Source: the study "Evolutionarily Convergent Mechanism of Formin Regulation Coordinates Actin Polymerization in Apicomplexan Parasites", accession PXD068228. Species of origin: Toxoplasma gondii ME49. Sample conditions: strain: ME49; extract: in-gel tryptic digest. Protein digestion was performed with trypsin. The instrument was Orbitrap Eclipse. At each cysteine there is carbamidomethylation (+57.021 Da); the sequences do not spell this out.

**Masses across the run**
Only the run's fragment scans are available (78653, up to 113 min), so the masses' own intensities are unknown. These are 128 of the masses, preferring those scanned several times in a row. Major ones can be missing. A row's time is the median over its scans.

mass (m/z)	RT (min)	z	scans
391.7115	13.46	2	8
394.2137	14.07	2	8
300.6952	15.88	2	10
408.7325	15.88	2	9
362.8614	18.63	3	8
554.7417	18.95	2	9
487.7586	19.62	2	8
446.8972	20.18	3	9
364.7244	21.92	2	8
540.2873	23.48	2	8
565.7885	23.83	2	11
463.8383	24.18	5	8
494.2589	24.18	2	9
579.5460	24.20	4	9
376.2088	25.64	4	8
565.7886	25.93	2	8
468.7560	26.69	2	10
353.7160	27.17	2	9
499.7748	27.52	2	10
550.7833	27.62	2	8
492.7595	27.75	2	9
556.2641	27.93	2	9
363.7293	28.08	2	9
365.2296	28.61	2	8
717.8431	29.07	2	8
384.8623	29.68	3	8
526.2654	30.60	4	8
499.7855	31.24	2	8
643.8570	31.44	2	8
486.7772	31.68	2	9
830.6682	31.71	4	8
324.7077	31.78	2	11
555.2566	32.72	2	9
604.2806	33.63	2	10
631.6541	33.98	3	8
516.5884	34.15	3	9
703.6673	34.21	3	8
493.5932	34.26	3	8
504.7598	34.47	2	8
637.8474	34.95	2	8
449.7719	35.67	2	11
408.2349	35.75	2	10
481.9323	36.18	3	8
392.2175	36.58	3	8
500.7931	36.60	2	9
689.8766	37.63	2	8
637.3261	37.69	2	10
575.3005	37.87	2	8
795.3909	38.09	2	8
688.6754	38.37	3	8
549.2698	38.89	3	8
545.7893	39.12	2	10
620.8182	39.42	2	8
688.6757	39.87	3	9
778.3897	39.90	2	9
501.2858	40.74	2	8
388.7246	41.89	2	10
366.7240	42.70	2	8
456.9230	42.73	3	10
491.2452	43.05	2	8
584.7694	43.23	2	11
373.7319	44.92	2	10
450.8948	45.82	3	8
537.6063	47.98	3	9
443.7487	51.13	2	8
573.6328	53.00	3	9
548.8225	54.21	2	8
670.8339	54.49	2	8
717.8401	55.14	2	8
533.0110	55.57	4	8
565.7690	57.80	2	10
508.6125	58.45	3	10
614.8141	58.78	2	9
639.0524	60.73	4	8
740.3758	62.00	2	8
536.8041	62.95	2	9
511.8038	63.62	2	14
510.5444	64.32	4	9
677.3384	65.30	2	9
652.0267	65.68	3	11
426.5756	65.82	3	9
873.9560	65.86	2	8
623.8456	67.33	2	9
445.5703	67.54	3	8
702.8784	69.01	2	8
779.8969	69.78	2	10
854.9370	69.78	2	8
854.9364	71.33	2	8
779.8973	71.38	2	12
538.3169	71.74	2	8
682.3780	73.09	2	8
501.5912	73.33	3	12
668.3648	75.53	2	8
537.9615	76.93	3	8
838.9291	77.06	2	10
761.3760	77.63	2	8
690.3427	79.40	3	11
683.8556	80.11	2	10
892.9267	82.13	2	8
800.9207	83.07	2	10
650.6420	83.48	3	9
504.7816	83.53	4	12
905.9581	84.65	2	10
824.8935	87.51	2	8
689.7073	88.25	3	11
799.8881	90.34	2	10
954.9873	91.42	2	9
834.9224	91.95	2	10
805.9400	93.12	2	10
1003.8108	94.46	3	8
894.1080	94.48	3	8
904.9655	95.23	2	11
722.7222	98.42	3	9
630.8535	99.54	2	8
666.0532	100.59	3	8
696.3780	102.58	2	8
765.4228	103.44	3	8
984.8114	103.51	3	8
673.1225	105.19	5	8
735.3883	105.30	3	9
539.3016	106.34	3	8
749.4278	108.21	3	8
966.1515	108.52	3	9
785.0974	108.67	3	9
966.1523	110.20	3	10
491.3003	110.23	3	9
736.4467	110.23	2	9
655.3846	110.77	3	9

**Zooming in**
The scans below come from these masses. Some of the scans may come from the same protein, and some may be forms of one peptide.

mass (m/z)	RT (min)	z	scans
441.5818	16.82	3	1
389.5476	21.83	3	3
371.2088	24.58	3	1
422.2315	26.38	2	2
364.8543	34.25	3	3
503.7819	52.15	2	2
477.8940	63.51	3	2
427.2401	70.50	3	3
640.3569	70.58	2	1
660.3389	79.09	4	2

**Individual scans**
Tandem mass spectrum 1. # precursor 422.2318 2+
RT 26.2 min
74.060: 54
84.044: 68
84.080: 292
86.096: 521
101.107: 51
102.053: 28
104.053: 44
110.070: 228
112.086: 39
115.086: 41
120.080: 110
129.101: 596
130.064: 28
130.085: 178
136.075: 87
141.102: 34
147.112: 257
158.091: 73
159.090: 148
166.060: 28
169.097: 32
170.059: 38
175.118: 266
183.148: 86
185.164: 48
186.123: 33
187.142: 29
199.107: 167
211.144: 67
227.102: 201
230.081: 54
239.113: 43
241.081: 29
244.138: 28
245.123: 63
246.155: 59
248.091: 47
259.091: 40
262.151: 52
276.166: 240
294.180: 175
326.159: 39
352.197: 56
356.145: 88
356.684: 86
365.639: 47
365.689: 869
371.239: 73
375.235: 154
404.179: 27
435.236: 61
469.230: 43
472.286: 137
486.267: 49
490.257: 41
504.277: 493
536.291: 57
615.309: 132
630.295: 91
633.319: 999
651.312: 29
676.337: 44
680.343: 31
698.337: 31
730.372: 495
Ions assigned:
84.04 → imm. E-H2O
86.10 → imm. L/I
102.05 → imm. E
112.09 → imm. R-NH3
158.09 → y1-NH3
175.12 → y1
183.15 → a2
199.11 → int. PE-CO
211.14 → b2
227.10 → int. PE
241.08 → int. EE-H2O
244.14 → y2-H2O
245.12 → y2-NH3
259.09 → int. EE
262.15 → y2
356.15 → int. PEE
356.68 → y6-H2O²⁺
365.69 → y6²⁺
375.24 → y3
469.23 → b4
486.27 → y4-H2O
504.28 → y4
615.31 → y5-H2O
633.32 → y5
730.37 → y6
ID: LPEELSR
Assignment confidence: near certain
Could also be: none close

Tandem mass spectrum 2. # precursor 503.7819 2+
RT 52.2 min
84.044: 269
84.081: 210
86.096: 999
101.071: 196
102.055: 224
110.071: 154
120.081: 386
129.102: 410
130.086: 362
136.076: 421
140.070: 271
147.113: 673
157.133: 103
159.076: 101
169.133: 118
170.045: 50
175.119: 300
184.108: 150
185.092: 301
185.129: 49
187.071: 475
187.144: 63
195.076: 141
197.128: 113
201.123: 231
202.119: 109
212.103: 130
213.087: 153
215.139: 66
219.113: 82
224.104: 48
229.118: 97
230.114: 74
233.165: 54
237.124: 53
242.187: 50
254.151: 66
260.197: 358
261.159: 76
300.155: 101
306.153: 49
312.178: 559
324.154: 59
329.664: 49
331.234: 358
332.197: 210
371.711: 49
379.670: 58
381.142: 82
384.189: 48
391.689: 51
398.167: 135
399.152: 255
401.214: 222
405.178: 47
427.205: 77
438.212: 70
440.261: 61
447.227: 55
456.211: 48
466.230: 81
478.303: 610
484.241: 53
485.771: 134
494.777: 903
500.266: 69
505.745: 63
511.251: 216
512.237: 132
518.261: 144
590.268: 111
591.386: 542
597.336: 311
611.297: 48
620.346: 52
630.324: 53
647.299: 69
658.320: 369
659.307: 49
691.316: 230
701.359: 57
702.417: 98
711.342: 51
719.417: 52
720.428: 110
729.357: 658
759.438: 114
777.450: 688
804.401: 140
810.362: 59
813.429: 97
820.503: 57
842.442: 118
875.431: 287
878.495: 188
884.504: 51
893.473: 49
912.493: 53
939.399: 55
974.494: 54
Ions assigned:
84.04 → imm. E-H2O
84.08 → imm. K-NH3
86.10 → imm. L/I
101.07 → a1
102.06 → imm. E
120.08 → imm. F
129.10 → y1-H2O
130.09 → y1-NH3
147.11 → y1
157.13 → int. AI-CO
159.08 → int. TG
185.13 → int. AI
187.07 → int. GE
202.12 → a2
212.10 → b2-H2O
213.09 → b2-NH3
219.11 → int. FA
230.11 → b2
233.17 → int. IF-CO
242.19 → y2-H2O
260.20 → y2
261.16 → int. IF
300.16 → int. GEI
331.23 → y3
332.20 → int. IFA
398.17 → b4-H2O
399.15 → b4-NH3
447.23 → int. GEIF
478.30 → y4
494.78 → p-H2O²⁺
511.25 → b5-H2O
512.24 → b5-NH3
591.39 → y5
658.32 → b6-H2O
659.31 → b6-NH3
702.42 → y6-H2O
720.43 → y6
729.36 → b7-H2O
759.44 → y7-H2O
777.45 → y7
842.44 → b8-H2O
878.50 → y8
ID: QTGEIFAIK
Assignment confidence: near certain
Could also be: none close

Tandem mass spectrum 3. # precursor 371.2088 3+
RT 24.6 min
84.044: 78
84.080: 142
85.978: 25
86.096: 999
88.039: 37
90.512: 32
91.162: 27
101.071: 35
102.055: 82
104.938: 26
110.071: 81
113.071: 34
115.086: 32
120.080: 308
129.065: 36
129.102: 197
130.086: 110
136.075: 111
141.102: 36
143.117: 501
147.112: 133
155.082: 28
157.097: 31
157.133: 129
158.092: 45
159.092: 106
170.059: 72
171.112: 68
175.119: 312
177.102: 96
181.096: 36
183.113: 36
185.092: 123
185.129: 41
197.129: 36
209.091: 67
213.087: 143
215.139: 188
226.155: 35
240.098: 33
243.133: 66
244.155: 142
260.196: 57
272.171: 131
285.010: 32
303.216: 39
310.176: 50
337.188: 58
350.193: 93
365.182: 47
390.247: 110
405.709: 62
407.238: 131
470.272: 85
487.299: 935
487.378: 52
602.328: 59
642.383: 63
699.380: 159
Ions assigned:
84.04 → imm. E-H2O
84.08 → imm. K-NH3
86.10 → imm. L/I
88.04 → imm. D
102.06 → imm. E
143.12 → a2
157.10 → int. PS-CO
158.09 → y1-NH3
171.11 → b2
175.12 → y1
185.09 → int. PS
213.09 → int. PD
215.14 → int. LE-CO
243.13 → int. LE
244.16 → y4²⁺
303.22 → y2
350.19 → y6²⁺
390.25 → y3
405.71 → y7-H2O²⁺
470.27 → y4-NH3
487.30 → y4
602.33 → y5
699.38 → y6
ID: GLLEPDPSKR
Assignment confidence: near certain
Could also be: none close

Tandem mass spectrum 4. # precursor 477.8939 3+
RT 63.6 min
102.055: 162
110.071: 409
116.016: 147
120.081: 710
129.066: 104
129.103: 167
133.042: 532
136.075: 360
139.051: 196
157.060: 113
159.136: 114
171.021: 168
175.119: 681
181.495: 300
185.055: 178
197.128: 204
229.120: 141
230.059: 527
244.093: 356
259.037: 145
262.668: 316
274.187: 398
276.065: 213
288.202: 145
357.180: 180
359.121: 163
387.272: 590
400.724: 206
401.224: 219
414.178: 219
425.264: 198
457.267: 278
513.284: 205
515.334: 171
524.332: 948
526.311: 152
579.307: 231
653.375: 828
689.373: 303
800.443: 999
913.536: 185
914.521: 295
Ions assigned:
102.06 → imm. E
110.07 → imm. H
120.08 → imm. F
133.04 → a1
175.12 → y1
244.09 → int. GGE
262.67 → y4²⁺
274.19 → y2
276.07 → b2
357.18 → int. GGEL
359.12 → int. DGGE
387.27 → y3
400.72 → y6²⁺
414.18 → int. FEH
457.27 → y7²⁺
524.33 → y4
653.38 → y5
800.44 → y6
ID: CDGGELFEHIVR
Assignment confidence: near certain
Could also be: none close

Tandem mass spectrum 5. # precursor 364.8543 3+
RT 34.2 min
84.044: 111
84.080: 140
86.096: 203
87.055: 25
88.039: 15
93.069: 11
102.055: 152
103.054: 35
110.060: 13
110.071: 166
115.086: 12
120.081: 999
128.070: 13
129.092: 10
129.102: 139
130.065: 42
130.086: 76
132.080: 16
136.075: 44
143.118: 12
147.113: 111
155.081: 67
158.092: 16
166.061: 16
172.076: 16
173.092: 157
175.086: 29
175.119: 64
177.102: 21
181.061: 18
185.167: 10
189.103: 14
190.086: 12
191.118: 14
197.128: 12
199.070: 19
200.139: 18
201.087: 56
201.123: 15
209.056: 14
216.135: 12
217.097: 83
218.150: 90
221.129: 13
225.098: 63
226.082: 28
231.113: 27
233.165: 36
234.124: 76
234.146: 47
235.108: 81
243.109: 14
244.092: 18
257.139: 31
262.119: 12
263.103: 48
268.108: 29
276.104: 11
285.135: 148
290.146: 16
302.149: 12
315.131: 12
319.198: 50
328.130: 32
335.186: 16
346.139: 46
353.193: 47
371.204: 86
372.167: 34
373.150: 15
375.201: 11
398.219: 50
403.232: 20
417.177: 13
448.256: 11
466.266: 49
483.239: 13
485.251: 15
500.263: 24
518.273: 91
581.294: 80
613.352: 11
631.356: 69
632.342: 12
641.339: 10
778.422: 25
Ions assigned:
84.04 → imm. E-H2O
84.08 → imm. K-NH3
86.10 → imm. L/I
87.06 → imm. N
102.06 → imm. E
110.07 → imm. H
120.08 → imm. F
129.10 → y1-H2O
130.09 → y1-NH3
147.11 → y1
173.09 → a2
177.10 → y3-H2O²⁺
201.09 → b2
216.14 → y2-H2O
225.10 → int. HS
226.08 → int. EN-H2O
234.12 → int. NF-CO
234.15 → y2
244.09 → int. EN
257.14 → int. FH-CO
262.12 → int. NF
285.14 → int. FH
315.13 → b3
353.19 → y3-H2O
371.20 → y3
372.17 → int. FHS
375.20 → int. NFL
398.22 → int. LFH
485.25 → int. LFHS
500.26 → y4-H2O
518.27 → y4
613.35 → y5-H2O
631.36 → y5
778.42 → y6
ID: AENFLFHSK
Assignment confidence: near certain
Could also be: none close

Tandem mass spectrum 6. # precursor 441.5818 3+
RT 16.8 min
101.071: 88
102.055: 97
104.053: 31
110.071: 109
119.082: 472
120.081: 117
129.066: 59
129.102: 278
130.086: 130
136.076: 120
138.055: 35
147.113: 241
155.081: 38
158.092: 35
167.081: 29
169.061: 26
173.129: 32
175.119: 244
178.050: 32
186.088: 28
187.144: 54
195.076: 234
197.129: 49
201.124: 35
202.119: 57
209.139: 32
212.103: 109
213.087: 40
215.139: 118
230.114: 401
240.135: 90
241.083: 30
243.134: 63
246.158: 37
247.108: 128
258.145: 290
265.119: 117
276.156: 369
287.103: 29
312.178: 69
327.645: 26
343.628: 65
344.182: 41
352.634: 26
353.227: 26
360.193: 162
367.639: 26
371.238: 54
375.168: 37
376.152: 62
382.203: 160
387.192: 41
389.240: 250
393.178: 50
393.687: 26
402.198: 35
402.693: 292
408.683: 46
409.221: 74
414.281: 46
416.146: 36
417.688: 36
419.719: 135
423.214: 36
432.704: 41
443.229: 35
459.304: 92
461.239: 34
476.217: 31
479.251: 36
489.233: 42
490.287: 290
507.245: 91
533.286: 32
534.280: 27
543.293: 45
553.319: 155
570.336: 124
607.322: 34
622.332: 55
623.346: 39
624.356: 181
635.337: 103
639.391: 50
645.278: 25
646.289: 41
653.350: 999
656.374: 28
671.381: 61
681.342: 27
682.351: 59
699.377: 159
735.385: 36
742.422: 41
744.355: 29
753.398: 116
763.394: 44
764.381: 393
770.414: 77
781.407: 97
Ions assigned:
101.07 → imm. Q
102.06 → imm. E
110.07 → imm. H
158.09 → y1-NH3
175.12 → y1
312.18 → y2
353.23 → b3-H2O
371.24 → b3
553.32 → y4
570.34 → b5
624.36 → y5
671.38 → a6
682.35 → b6-NH3
699.38 → b6
735.39 → y6-H2O
742.42 → a7
753.40 → y6
770.41 → b7
ID: RLTAQEALQHR
Assignment confidence: very likely
Could also be: none close
Probably co-isolated: TQYTIEK, charge 2, m/z 441.73; its peaks: y1 147.11, b2 230.11, y2 276.16, y3 389.24, b3 393.18, y4 490.29, y5 653.35, y6 781.41

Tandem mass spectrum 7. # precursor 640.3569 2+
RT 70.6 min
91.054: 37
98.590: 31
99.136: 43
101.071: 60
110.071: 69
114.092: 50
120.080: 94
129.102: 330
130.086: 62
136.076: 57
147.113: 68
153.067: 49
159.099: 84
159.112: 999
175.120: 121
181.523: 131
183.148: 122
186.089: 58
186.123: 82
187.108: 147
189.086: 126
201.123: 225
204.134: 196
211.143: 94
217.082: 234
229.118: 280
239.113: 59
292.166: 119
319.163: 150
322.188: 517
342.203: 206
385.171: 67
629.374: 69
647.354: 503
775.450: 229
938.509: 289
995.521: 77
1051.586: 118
Ions assigned:
120.08 → imm. F
136.08 → imm. Y
175.12 → y1
183.15 → int. PI-CO
201.12 → a2
211.14 → int. PI
229.12 → b2
292.17 → int. YK
322.19 → y2
342.20 → b3
647.35 → y5
775.45 → y6
938.51 → y7
1051.59 → y8
ID: DILYKPIDFR
Assignment confidence: near certain
Could also be: none close

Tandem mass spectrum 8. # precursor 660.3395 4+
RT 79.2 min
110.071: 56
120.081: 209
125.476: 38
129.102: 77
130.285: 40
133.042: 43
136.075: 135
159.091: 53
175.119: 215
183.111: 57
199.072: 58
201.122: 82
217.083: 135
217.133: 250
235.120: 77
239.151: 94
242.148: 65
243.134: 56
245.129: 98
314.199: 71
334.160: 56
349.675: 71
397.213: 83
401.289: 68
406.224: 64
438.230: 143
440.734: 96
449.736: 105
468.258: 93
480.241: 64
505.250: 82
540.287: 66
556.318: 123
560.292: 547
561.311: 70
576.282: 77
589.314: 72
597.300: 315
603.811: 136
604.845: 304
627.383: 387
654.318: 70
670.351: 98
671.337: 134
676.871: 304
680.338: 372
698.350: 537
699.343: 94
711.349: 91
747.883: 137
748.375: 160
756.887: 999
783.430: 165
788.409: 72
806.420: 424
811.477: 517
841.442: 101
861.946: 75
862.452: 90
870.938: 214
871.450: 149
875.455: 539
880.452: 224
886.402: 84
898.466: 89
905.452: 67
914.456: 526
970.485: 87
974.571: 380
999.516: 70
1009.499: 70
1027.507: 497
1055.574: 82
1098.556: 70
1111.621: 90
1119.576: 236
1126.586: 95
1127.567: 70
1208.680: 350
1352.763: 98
Ions assigned:
110.07 → imm. H
120.08 → b2-NH3²⁺
133.04 → imm. C(cam)
136.08 → imm. Y
175.12 → y1
183.11 → int. LS-H2O
199.07 → int. SE-H2O
201.12 → int. LS
217.08 → int. SE
235.12 → int. PH
239.15 → b2-NH3
243.13 → int. EL
314.20 → y5²⁺
349.68 → b6²⁺
397.21 → b7-H2O²⁺
401.29 → y3
406.22 → b7²⁺
440.73 → b8-H2O²⁺
449.74 → b8²⁺
468.26 → b4
505.25 → b9-H2O²⁺
556.32 → y9²⁺
597.30 → b5
604.85 → y10²⁺
627.38 → y5
670.35 → a6
676.87 → y12²⁺
680.34 → b6-H2O
698.35 → b6
747.88 → y13-H2O²⁺
748.38 → y13-NH3²⁺
756.89 → y13²⁺
806.42 → y14²⁺
861.95 → y15-H2O²⁺
862.45 → y15-H2O²⁺ M+1
870.94 → y15²⁺
880.45 → b8-H2O
898.47 → b8
905.45 → y16-H2O²⁺
914.46 → y16²⁺
974.57 → y8
999.52 → a9
1009.50 → b9-H2O
1027.51 → b9
1111.62 → y9
1126.59 → b10
1208.68 → y10
ID: VRPDETLSEVCGSPHYLAPELLR
Assignment confidence: near certain
Could also be: none close

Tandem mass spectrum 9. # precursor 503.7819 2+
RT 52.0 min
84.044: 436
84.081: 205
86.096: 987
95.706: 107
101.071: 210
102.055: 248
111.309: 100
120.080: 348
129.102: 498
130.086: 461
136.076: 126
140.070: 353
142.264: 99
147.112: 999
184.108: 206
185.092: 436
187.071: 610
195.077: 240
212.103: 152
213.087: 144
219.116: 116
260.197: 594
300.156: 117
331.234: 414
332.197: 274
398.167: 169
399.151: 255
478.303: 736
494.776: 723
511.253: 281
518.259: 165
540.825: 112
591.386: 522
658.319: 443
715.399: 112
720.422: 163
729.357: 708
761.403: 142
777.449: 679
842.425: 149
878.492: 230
Same precursor as scan 2 and at about the same time. Shared peaks include scan 2's y1, y2, y3, y4, y5, y6, y7 and y8.
Ions assigned:
84.04 → imm. E-H2O
84.08 → imm. K-NH3
86.10 → imm. L/I
101.07 → a1
102.06 → imm. E
120.08 → imm. F
129.10 → y1-H2O
130.09 → y1-NH3
147.11 → y1
187.07 → int. GE
212.10 → b2-H2O
213.09 → b2-NH3
260.20 → y2
300.16 → int. GEI
331.23 → y3
332.20 → int. IFA
398.17 → b4-H2O
399.15 → b4-NH3
478.30 → y4
494.78 → p-H2O²⁺
511.25 → b5-H2O
591.39 → y5
658.32 → b6-H2O
720.42 → y6
729.36 → b7-H2O
777.45 → y7
878.49 → y8
ID: QTGEIFAIK
Assignment confidence: near certain
Could also be: none close

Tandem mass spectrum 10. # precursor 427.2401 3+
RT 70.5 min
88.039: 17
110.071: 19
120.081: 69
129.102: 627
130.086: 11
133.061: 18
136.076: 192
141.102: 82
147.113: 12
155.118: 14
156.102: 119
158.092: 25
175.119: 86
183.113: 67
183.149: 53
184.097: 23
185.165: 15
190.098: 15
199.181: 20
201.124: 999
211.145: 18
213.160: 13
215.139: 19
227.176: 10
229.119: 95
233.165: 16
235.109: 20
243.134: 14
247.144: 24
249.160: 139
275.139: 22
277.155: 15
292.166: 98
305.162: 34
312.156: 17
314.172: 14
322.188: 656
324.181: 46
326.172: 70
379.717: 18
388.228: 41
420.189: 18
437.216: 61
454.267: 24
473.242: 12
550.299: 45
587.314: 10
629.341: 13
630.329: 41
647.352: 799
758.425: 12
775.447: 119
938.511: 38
The same neutral mass as scan 7, in a different charge state and at about the same time. Recurring here: scan 7's b2, y1, y2, y5, y6 and y7.
Ions assigned:
88.04 → a1
120.08 → imm. F
136.08 → imm. Y
158.09 → y1-NH3
175.12 → y1
183.15 → int. PI-CO
199.18 → int. IL-CO
201.12 → a2
211.15 → int. PI
227.18 → int. IL
229.12 → b2
249.16 → int. LY-CO
277.16 → int. LY
292.17 → int. YK
305.16 → y2-NH3
322.19 → y2
324.18 → y5²⁺
326.17 → int. PID
379.72 → y6-NH3²⁺
388.23 → y6²⁺
420.19 → y3-NH3
437.22 → y3
454.27 → int. KPID
473.24 → int. PIDF
550.30 → y4
629.34 → y5-H2O
630.33 → y5-NH3
647.35 → y5
758.43 → y6-NH3
775.45 → y6
938.51 → y7
ID: DILYKPIDFR
Assignment confidence: near certain
Could also be: none close

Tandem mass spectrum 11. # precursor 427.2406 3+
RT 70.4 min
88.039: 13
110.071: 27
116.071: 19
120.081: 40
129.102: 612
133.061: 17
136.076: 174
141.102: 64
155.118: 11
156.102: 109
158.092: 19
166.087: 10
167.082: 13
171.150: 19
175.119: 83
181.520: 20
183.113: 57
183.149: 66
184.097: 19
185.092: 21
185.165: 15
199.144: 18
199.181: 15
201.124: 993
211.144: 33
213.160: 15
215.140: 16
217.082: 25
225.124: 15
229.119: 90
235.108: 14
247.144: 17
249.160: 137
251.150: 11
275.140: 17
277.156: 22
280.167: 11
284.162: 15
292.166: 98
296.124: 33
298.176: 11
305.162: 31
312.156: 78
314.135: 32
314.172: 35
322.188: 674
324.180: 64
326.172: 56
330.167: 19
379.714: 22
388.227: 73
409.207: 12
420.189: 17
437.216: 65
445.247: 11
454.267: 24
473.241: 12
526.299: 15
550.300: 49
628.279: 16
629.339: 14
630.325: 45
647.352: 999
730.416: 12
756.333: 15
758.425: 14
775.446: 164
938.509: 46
Same neutral mass as scan 7, at another charge and at about the same time. The peaks in common include scan 7's b2, y1, y2, y5, y6 and y7.
Ions assigned:
88.04 → a1
120.08 → imm. F
136.08 → imm. Y
158.09 → y1-NH3
175.12 → y1
183.15 → int. PI-CO
201.12 → a2
211.14 → int. PI
229.12 → b2
249.16 → int. LY-CO
277.16 → int. LY
292.17 → int. YK
305.16 → y2-NH3
322.19 → y2
324.18 → y5²⁺
326.17 → int. PID
379.71 → y6-NH3²⁺
388.23 → y6²⁺
420.19 → y3-NH3
437.22 → y3
454.27 → int. KPID
473.24 → int. PIDF
526.30 → y8²⁺
550.30 → y4
629.34 → y5-H2O
630.33 → y5-NH3
647.35 → y5
730.42 → b6
758.43 → y6-NH3
775.45 → y6
938.51 → y7
ID: DILYKPIDFR
Assignment confidence: near certain
Could also be: none close

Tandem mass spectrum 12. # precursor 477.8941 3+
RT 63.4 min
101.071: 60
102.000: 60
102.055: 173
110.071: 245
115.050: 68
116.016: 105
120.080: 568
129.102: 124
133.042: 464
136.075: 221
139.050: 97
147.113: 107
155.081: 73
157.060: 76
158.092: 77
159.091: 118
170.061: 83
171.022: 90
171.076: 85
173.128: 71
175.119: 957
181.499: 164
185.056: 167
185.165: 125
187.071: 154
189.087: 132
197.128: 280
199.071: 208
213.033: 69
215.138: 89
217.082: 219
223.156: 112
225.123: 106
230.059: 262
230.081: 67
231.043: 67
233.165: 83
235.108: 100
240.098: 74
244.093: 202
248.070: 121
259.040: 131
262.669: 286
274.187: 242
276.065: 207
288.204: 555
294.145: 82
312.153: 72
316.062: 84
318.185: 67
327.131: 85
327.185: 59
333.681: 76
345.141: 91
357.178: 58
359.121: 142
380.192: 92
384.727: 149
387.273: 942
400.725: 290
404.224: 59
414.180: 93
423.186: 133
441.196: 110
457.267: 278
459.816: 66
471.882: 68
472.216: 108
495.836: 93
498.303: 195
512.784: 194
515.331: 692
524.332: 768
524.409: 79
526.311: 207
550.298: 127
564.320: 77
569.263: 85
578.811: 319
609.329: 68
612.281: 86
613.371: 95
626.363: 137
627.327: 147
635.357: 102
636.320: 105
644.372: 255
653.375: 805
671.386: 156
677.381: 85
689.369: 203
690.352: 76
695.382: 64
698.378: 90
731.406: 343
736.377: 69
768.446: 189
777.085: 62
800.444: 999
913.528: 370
The same precursor as scan 4 and at about the same time. Shared peaks include that scan's y2, y3, y4, y4²⁺, y5, y6, y6²⁺ and y7²⁺.
Ions assigned:
102.06 → imm. E
110.07 → imm. H
115.05 → int. GG
120.08 → imm. F
133.04 → a1
158.09 → y1-NH3
175.12 → y1
187.07 → int. GE
244.09 → int. GGE
248.07 → a2
262.67 → y4²⁺
274.19 → y2
276.07 → b2
318.19 → y5-H2O²⁺
327.19 → y5²⁺
357.18 → int. GGEL
359.12 → int. DGGE
380.19 → int. EHI
387.27 → y3
400.73 → y6²⁺
414.18 → int. FEH
457.27 → y7²⁺
472.22 → p-NH3³⁺
512.78 → y8-H2O²⁺
524.33 → y4
550.30 → y9²⁺
578.81 → y10²⁺
635.36 → y5-H2O
636.32 → y11²⁺
653.38 → y5
800.44 → y6
913.53 → y7
ID: CDGGELFEHIVR
Assignment confidence: near certain
Could also be: none close

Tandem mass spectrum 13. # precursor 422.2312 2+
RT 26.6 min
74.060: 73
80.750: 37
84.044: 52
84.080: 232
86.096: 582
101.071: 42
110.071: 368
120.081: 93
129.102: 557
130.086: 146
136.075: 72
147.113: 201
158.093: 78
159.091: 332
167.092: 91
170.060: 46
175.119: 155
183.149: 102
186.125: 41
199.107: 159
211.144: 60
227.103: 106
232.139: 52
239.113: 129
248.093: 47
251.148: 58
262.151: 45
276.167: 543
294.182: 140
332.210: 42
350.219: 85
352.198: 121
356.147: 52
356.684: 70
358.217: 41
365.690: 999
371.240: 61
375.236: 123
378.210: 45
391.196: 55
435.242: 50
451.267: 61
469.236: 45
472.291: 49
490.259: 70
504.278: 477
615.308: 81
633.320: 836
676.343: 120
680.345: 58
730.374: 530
Same precursor as scan 1 and at about the same time. Shared peaks include that scan's b2, y1, y2, y3, y4, y5, y6 and y6²⁺.
Ions assigned:
84.04 → imm. E-H2O
86.10 → imm. L/I
158.09 → y1-NH3
175.12 → y1
183.15 → a2
199.11 → int. PE-CO
211.14 → b2
227.10 → int. PE
262.15 → y2
356.15 → int. PEE
356.68 → y6-H2O²⁺
365.69 → y6²⁺
375.24 → y3
504.28 → y4
615.31 → y5-H2O
633.32 → y5
730.37 → y6
ID: LPEELSR
Assignment confidence: near certain
Could also be: none close
Probably co-isolated: THLVHWVDTR, charge 3, m/z 421.89; its peaks: b2 239.11, y2 276.17, b3 352.20, y3 391.20, b4 451.27, y4 490.26, y5 676.34

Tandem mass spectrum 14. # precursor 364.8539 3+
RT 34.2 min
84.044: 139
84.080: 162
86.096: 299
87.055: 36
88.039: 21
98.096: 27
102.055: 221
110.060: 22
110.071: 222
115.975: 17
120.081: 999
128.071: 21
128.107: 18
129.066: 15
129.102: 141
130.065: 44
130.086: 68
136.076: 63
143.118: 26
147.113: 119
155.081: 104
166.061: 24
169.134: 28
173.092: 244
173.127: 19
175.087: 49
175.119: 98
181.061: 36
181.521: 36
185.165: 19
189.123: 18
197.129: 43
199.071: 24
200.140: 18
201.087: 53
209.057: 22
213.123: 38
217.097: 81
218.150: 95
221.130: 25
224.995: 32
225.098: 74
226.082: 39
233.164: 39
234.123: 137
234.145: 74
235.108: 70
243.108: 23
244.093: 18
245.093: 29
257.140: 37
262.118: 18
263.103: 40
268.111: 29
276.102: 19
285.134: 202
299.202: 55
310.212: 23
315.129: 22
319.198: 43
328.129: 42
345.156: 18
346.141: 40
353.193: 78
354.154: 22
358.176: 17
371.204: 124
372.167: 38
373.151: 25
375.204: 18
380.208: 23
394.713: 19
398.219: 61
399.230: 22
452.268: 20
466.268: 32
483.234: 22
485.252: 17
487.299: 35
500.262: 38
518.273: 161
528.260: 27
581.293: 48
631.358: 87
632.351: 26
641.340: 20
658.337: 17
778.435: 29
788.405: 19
The same precursor as scan 5 and at about the same time. Recurring here: that scan's b2, b3, y1, y2, y3, y4 and y5.
Ions assigned:
84.04 → imm. E-H2O
84.08 → imm. K-NH3
86.10 → imm. L/I
87.06 → imm. N
102.06 → imm. E
110.07 → imm. H
120.08 → imm. F
129.10 → y1-H2O
130.09 → y1-NH3
147.11 → y1
173.09 → a2
201.09 → b2
225.10 → int. HS
226.08 → int. EN-H2O
234.12 → int. NF-CO
234.15 → y2
244.09 → int. EN
257.14 → int. FH-CO
262.12 → int. NF
285.13 → int. FH
315.13 → b3
353.19 → y3-H2O
354.15 → int. FHS-H2O
371.20 → y3
372.17 → int. FHS
375.20 → int. NFL
398.22 → int. LFH
485.25 → int. LFHS
500.26 → y4-H2O
518.27 → y4
631.36 → y5
ID: AENFLFHSK
Assignment confidence: near certain
Could also be: none close

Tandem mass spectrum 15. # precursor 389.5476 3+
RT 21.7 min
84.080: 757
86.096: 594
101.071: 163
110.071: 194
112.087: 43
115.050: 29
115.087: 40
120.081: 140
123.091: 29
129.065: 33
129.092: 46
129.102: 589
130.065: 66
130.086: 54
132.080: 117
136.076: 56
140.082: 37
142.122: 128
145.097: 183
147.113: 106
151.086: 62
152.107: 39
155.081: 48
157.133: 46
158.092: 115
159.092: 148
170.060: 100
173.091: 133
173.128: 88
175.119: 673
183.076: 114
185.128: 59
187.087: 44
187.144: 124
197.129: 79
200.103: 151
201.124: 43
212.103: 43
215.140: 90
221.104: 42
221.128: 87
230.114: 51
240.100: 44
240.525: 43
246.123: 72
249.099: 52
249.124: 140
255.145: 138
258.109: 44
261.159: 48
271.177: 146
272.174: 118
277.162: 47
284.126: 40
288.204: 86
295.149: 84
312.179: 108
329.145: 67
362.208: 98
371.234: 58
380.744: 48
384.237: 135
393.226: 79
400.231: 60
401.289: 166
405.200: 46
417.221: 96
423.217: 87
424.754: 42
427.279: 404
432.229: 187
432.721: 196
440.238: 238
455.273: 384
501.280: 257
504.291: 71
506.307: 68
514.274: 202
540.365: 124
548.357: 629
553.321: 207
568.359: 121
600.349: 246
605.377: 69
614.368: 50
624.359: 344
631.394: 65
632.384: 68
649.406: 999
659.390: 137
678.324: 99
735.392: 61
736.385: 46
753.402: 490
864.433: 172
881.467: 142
Compared with scan 6, the neutral mass is about 156.10 Da lighter. Recurring here: scan 6's y1, y2, y4, y5 and y6. Moved by the same mass: that scan's b3 to 215.14 (b2 here).
Ions assigned:
86.10 → imm. L/I
101.07 → imm. Q
110.07 → imm. H
112.09 → imm. R-NH3
158.09 → y1-NH3
175.12 → y1
187.14 → a2
197.13 → b2-H2O
215.14 → b2
277.16 → y4²⁺
295.15 → y2-NH3
312.18 → y2
329.15 → int. AQE
432.23 → y7-H2O²⁺
432.72 → y7-NH3²⁺
440.24 → y3
553.32 → y4
624.36 → y5
735.39 → y6-H2O
753.40 → y6
864.43 → y7-NH3
881.47 → y7
ID: LTAQEALQHR
Assignment confidence: near certain
Could also be: none close
Probably co-isolated: RLNAIVTQPR, charge 3, m/z 389.90; its peaks: y2 272.17, b3 384.24, y3 400.23, b4 455.27, y4 501.28, b5 568.36, y5 600.35

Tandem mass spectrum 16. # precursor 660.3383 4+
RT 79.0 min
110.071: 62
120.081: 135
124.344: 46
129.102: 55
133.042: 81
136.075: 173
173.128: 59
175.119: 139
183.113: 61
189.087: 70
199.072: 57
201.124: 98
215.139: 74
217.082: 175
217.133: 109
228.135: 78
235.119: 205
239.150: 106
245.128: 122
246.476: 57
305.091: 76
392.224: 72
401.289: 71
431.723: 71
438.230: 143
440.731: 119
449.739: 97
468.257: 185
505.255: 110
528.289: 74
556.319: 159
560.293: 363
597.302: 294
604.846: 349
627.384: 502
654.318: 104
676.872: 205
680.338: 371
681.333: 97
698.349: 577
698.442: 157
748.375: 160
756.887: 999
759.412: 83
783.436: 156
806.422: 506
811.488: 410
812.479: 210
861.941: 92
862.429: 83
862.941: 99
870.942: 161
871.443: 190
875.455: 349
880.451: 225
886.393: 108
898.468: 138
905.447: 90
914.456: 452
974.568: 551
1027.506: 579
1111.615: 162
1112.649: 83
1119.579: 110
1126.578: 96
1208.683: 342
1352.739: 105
Same precursor as scan 8 and at about the same time. Shared peaks include that scan's y9²⁺, y10, y10²⁺, y12²⁺, y13²⁺, y14²⁺, y15²⁺ and y16²⁺.
Ions assigned:
110.07 → imm. H
120.08 → b2-NH3²⁺
133.04 → imm. C(cam)
136.08 → imm. Y
173.13 → int. LS-CO
175.12 → y1
183.11 → int. LS-H2O
189.09 → int. SE-CO
199.07 → int. SE-H2O
201.12 → int. LS
215.14 → int. TL
217.08 → int. SE
235.12 → int. PH
239.15 → b2-NH3
305.09 → int. CGS
401.29 → y3
440.73 → b8-H2O²⁺
449.74 → b8²⁺
468.26 → b4
505.26 → b9-H2O²⁺
556.32 → y9²⁺
597.30 → b5
604.85 → y10²⁺
627.38 → y5
676.87 → y12²⁺
680.34 → b6-H2O
698.35 → b6
748.38 → y13-NH3²⁺
756.89 → y13²⁺
806.42 → y14²⁺
861.94 → y15-H2O²⁺
862.43 → y15-NH3²⁺
870.94 → y15²⁺
871.44 → y15²⁺ M+1
880.45 → b8-H2O
898.47 → b8
905.45 → y16-H2O²⁺
914.46 → y16²⁺
974.57 → y8
1027.51 → b9
1126.58 → b10
1208.68 → y10
1352.74 → y12
ID: VRPDETLSEVCGSPHYLAPELLR
Assignment confidence: near certain
Could also be: none close

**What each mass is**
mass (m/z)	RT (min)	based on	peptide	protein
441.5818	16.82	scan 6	RLTAQEALQHR	non-specific serine/threonine protein kinase (A0A7J6KFD6)
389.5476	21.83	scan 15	LTAQEALQHR	non-specific serine/threonine protein kinase (A0A7J6KFD6)
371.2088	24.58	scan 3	GLLEPDPSKR	non-specific serine/threonine protein kinase (A0A7J6KFD6)
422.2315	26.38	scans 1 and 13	LPEELSR	non-specific serine/threonine protein kinase (A0A7J6KFD6)
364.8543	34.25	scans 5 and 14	AENFLFHSK	non-specific serine/threonine protein kinase (A0A7J6KFD6)
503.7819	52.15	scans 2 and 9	QTGEIFAIK	non-specific serine/threonine protein kinase (A0A7J6KFD6)
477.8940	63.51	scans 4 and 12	CDGGELFEHIVR	non-specific serine/threonine protein kinase (A0A7J6KFD6)
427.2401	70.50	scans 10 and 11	DILYKPIDFR	non-specific serine/threonine protein kinase (A0A7J6KFD6)
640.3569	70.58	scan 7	DILYKPIDFR	non-specific serine/threonine protein kinase (A0A7J6KFD6)
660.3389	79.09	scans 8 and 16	VRPDETLSEVCGSPHYLAPELLR	non-specific serine/threonine protein kinase (A0A7J6KFD6)

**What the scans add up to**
- Scans 1, 2, 3, 4, 5, 6, 7, 8, 9, 10, 11, 12, 13, 14, 15 and 16: 9 peptides of non-specific serine/threonine protein kinase (TGRH88_004410, A0A7J6KFD6). These scans cover residues 56-62, 101-109, 162-173, 208-216, 233-255, 292-301 and 317-336 of its 567 residues.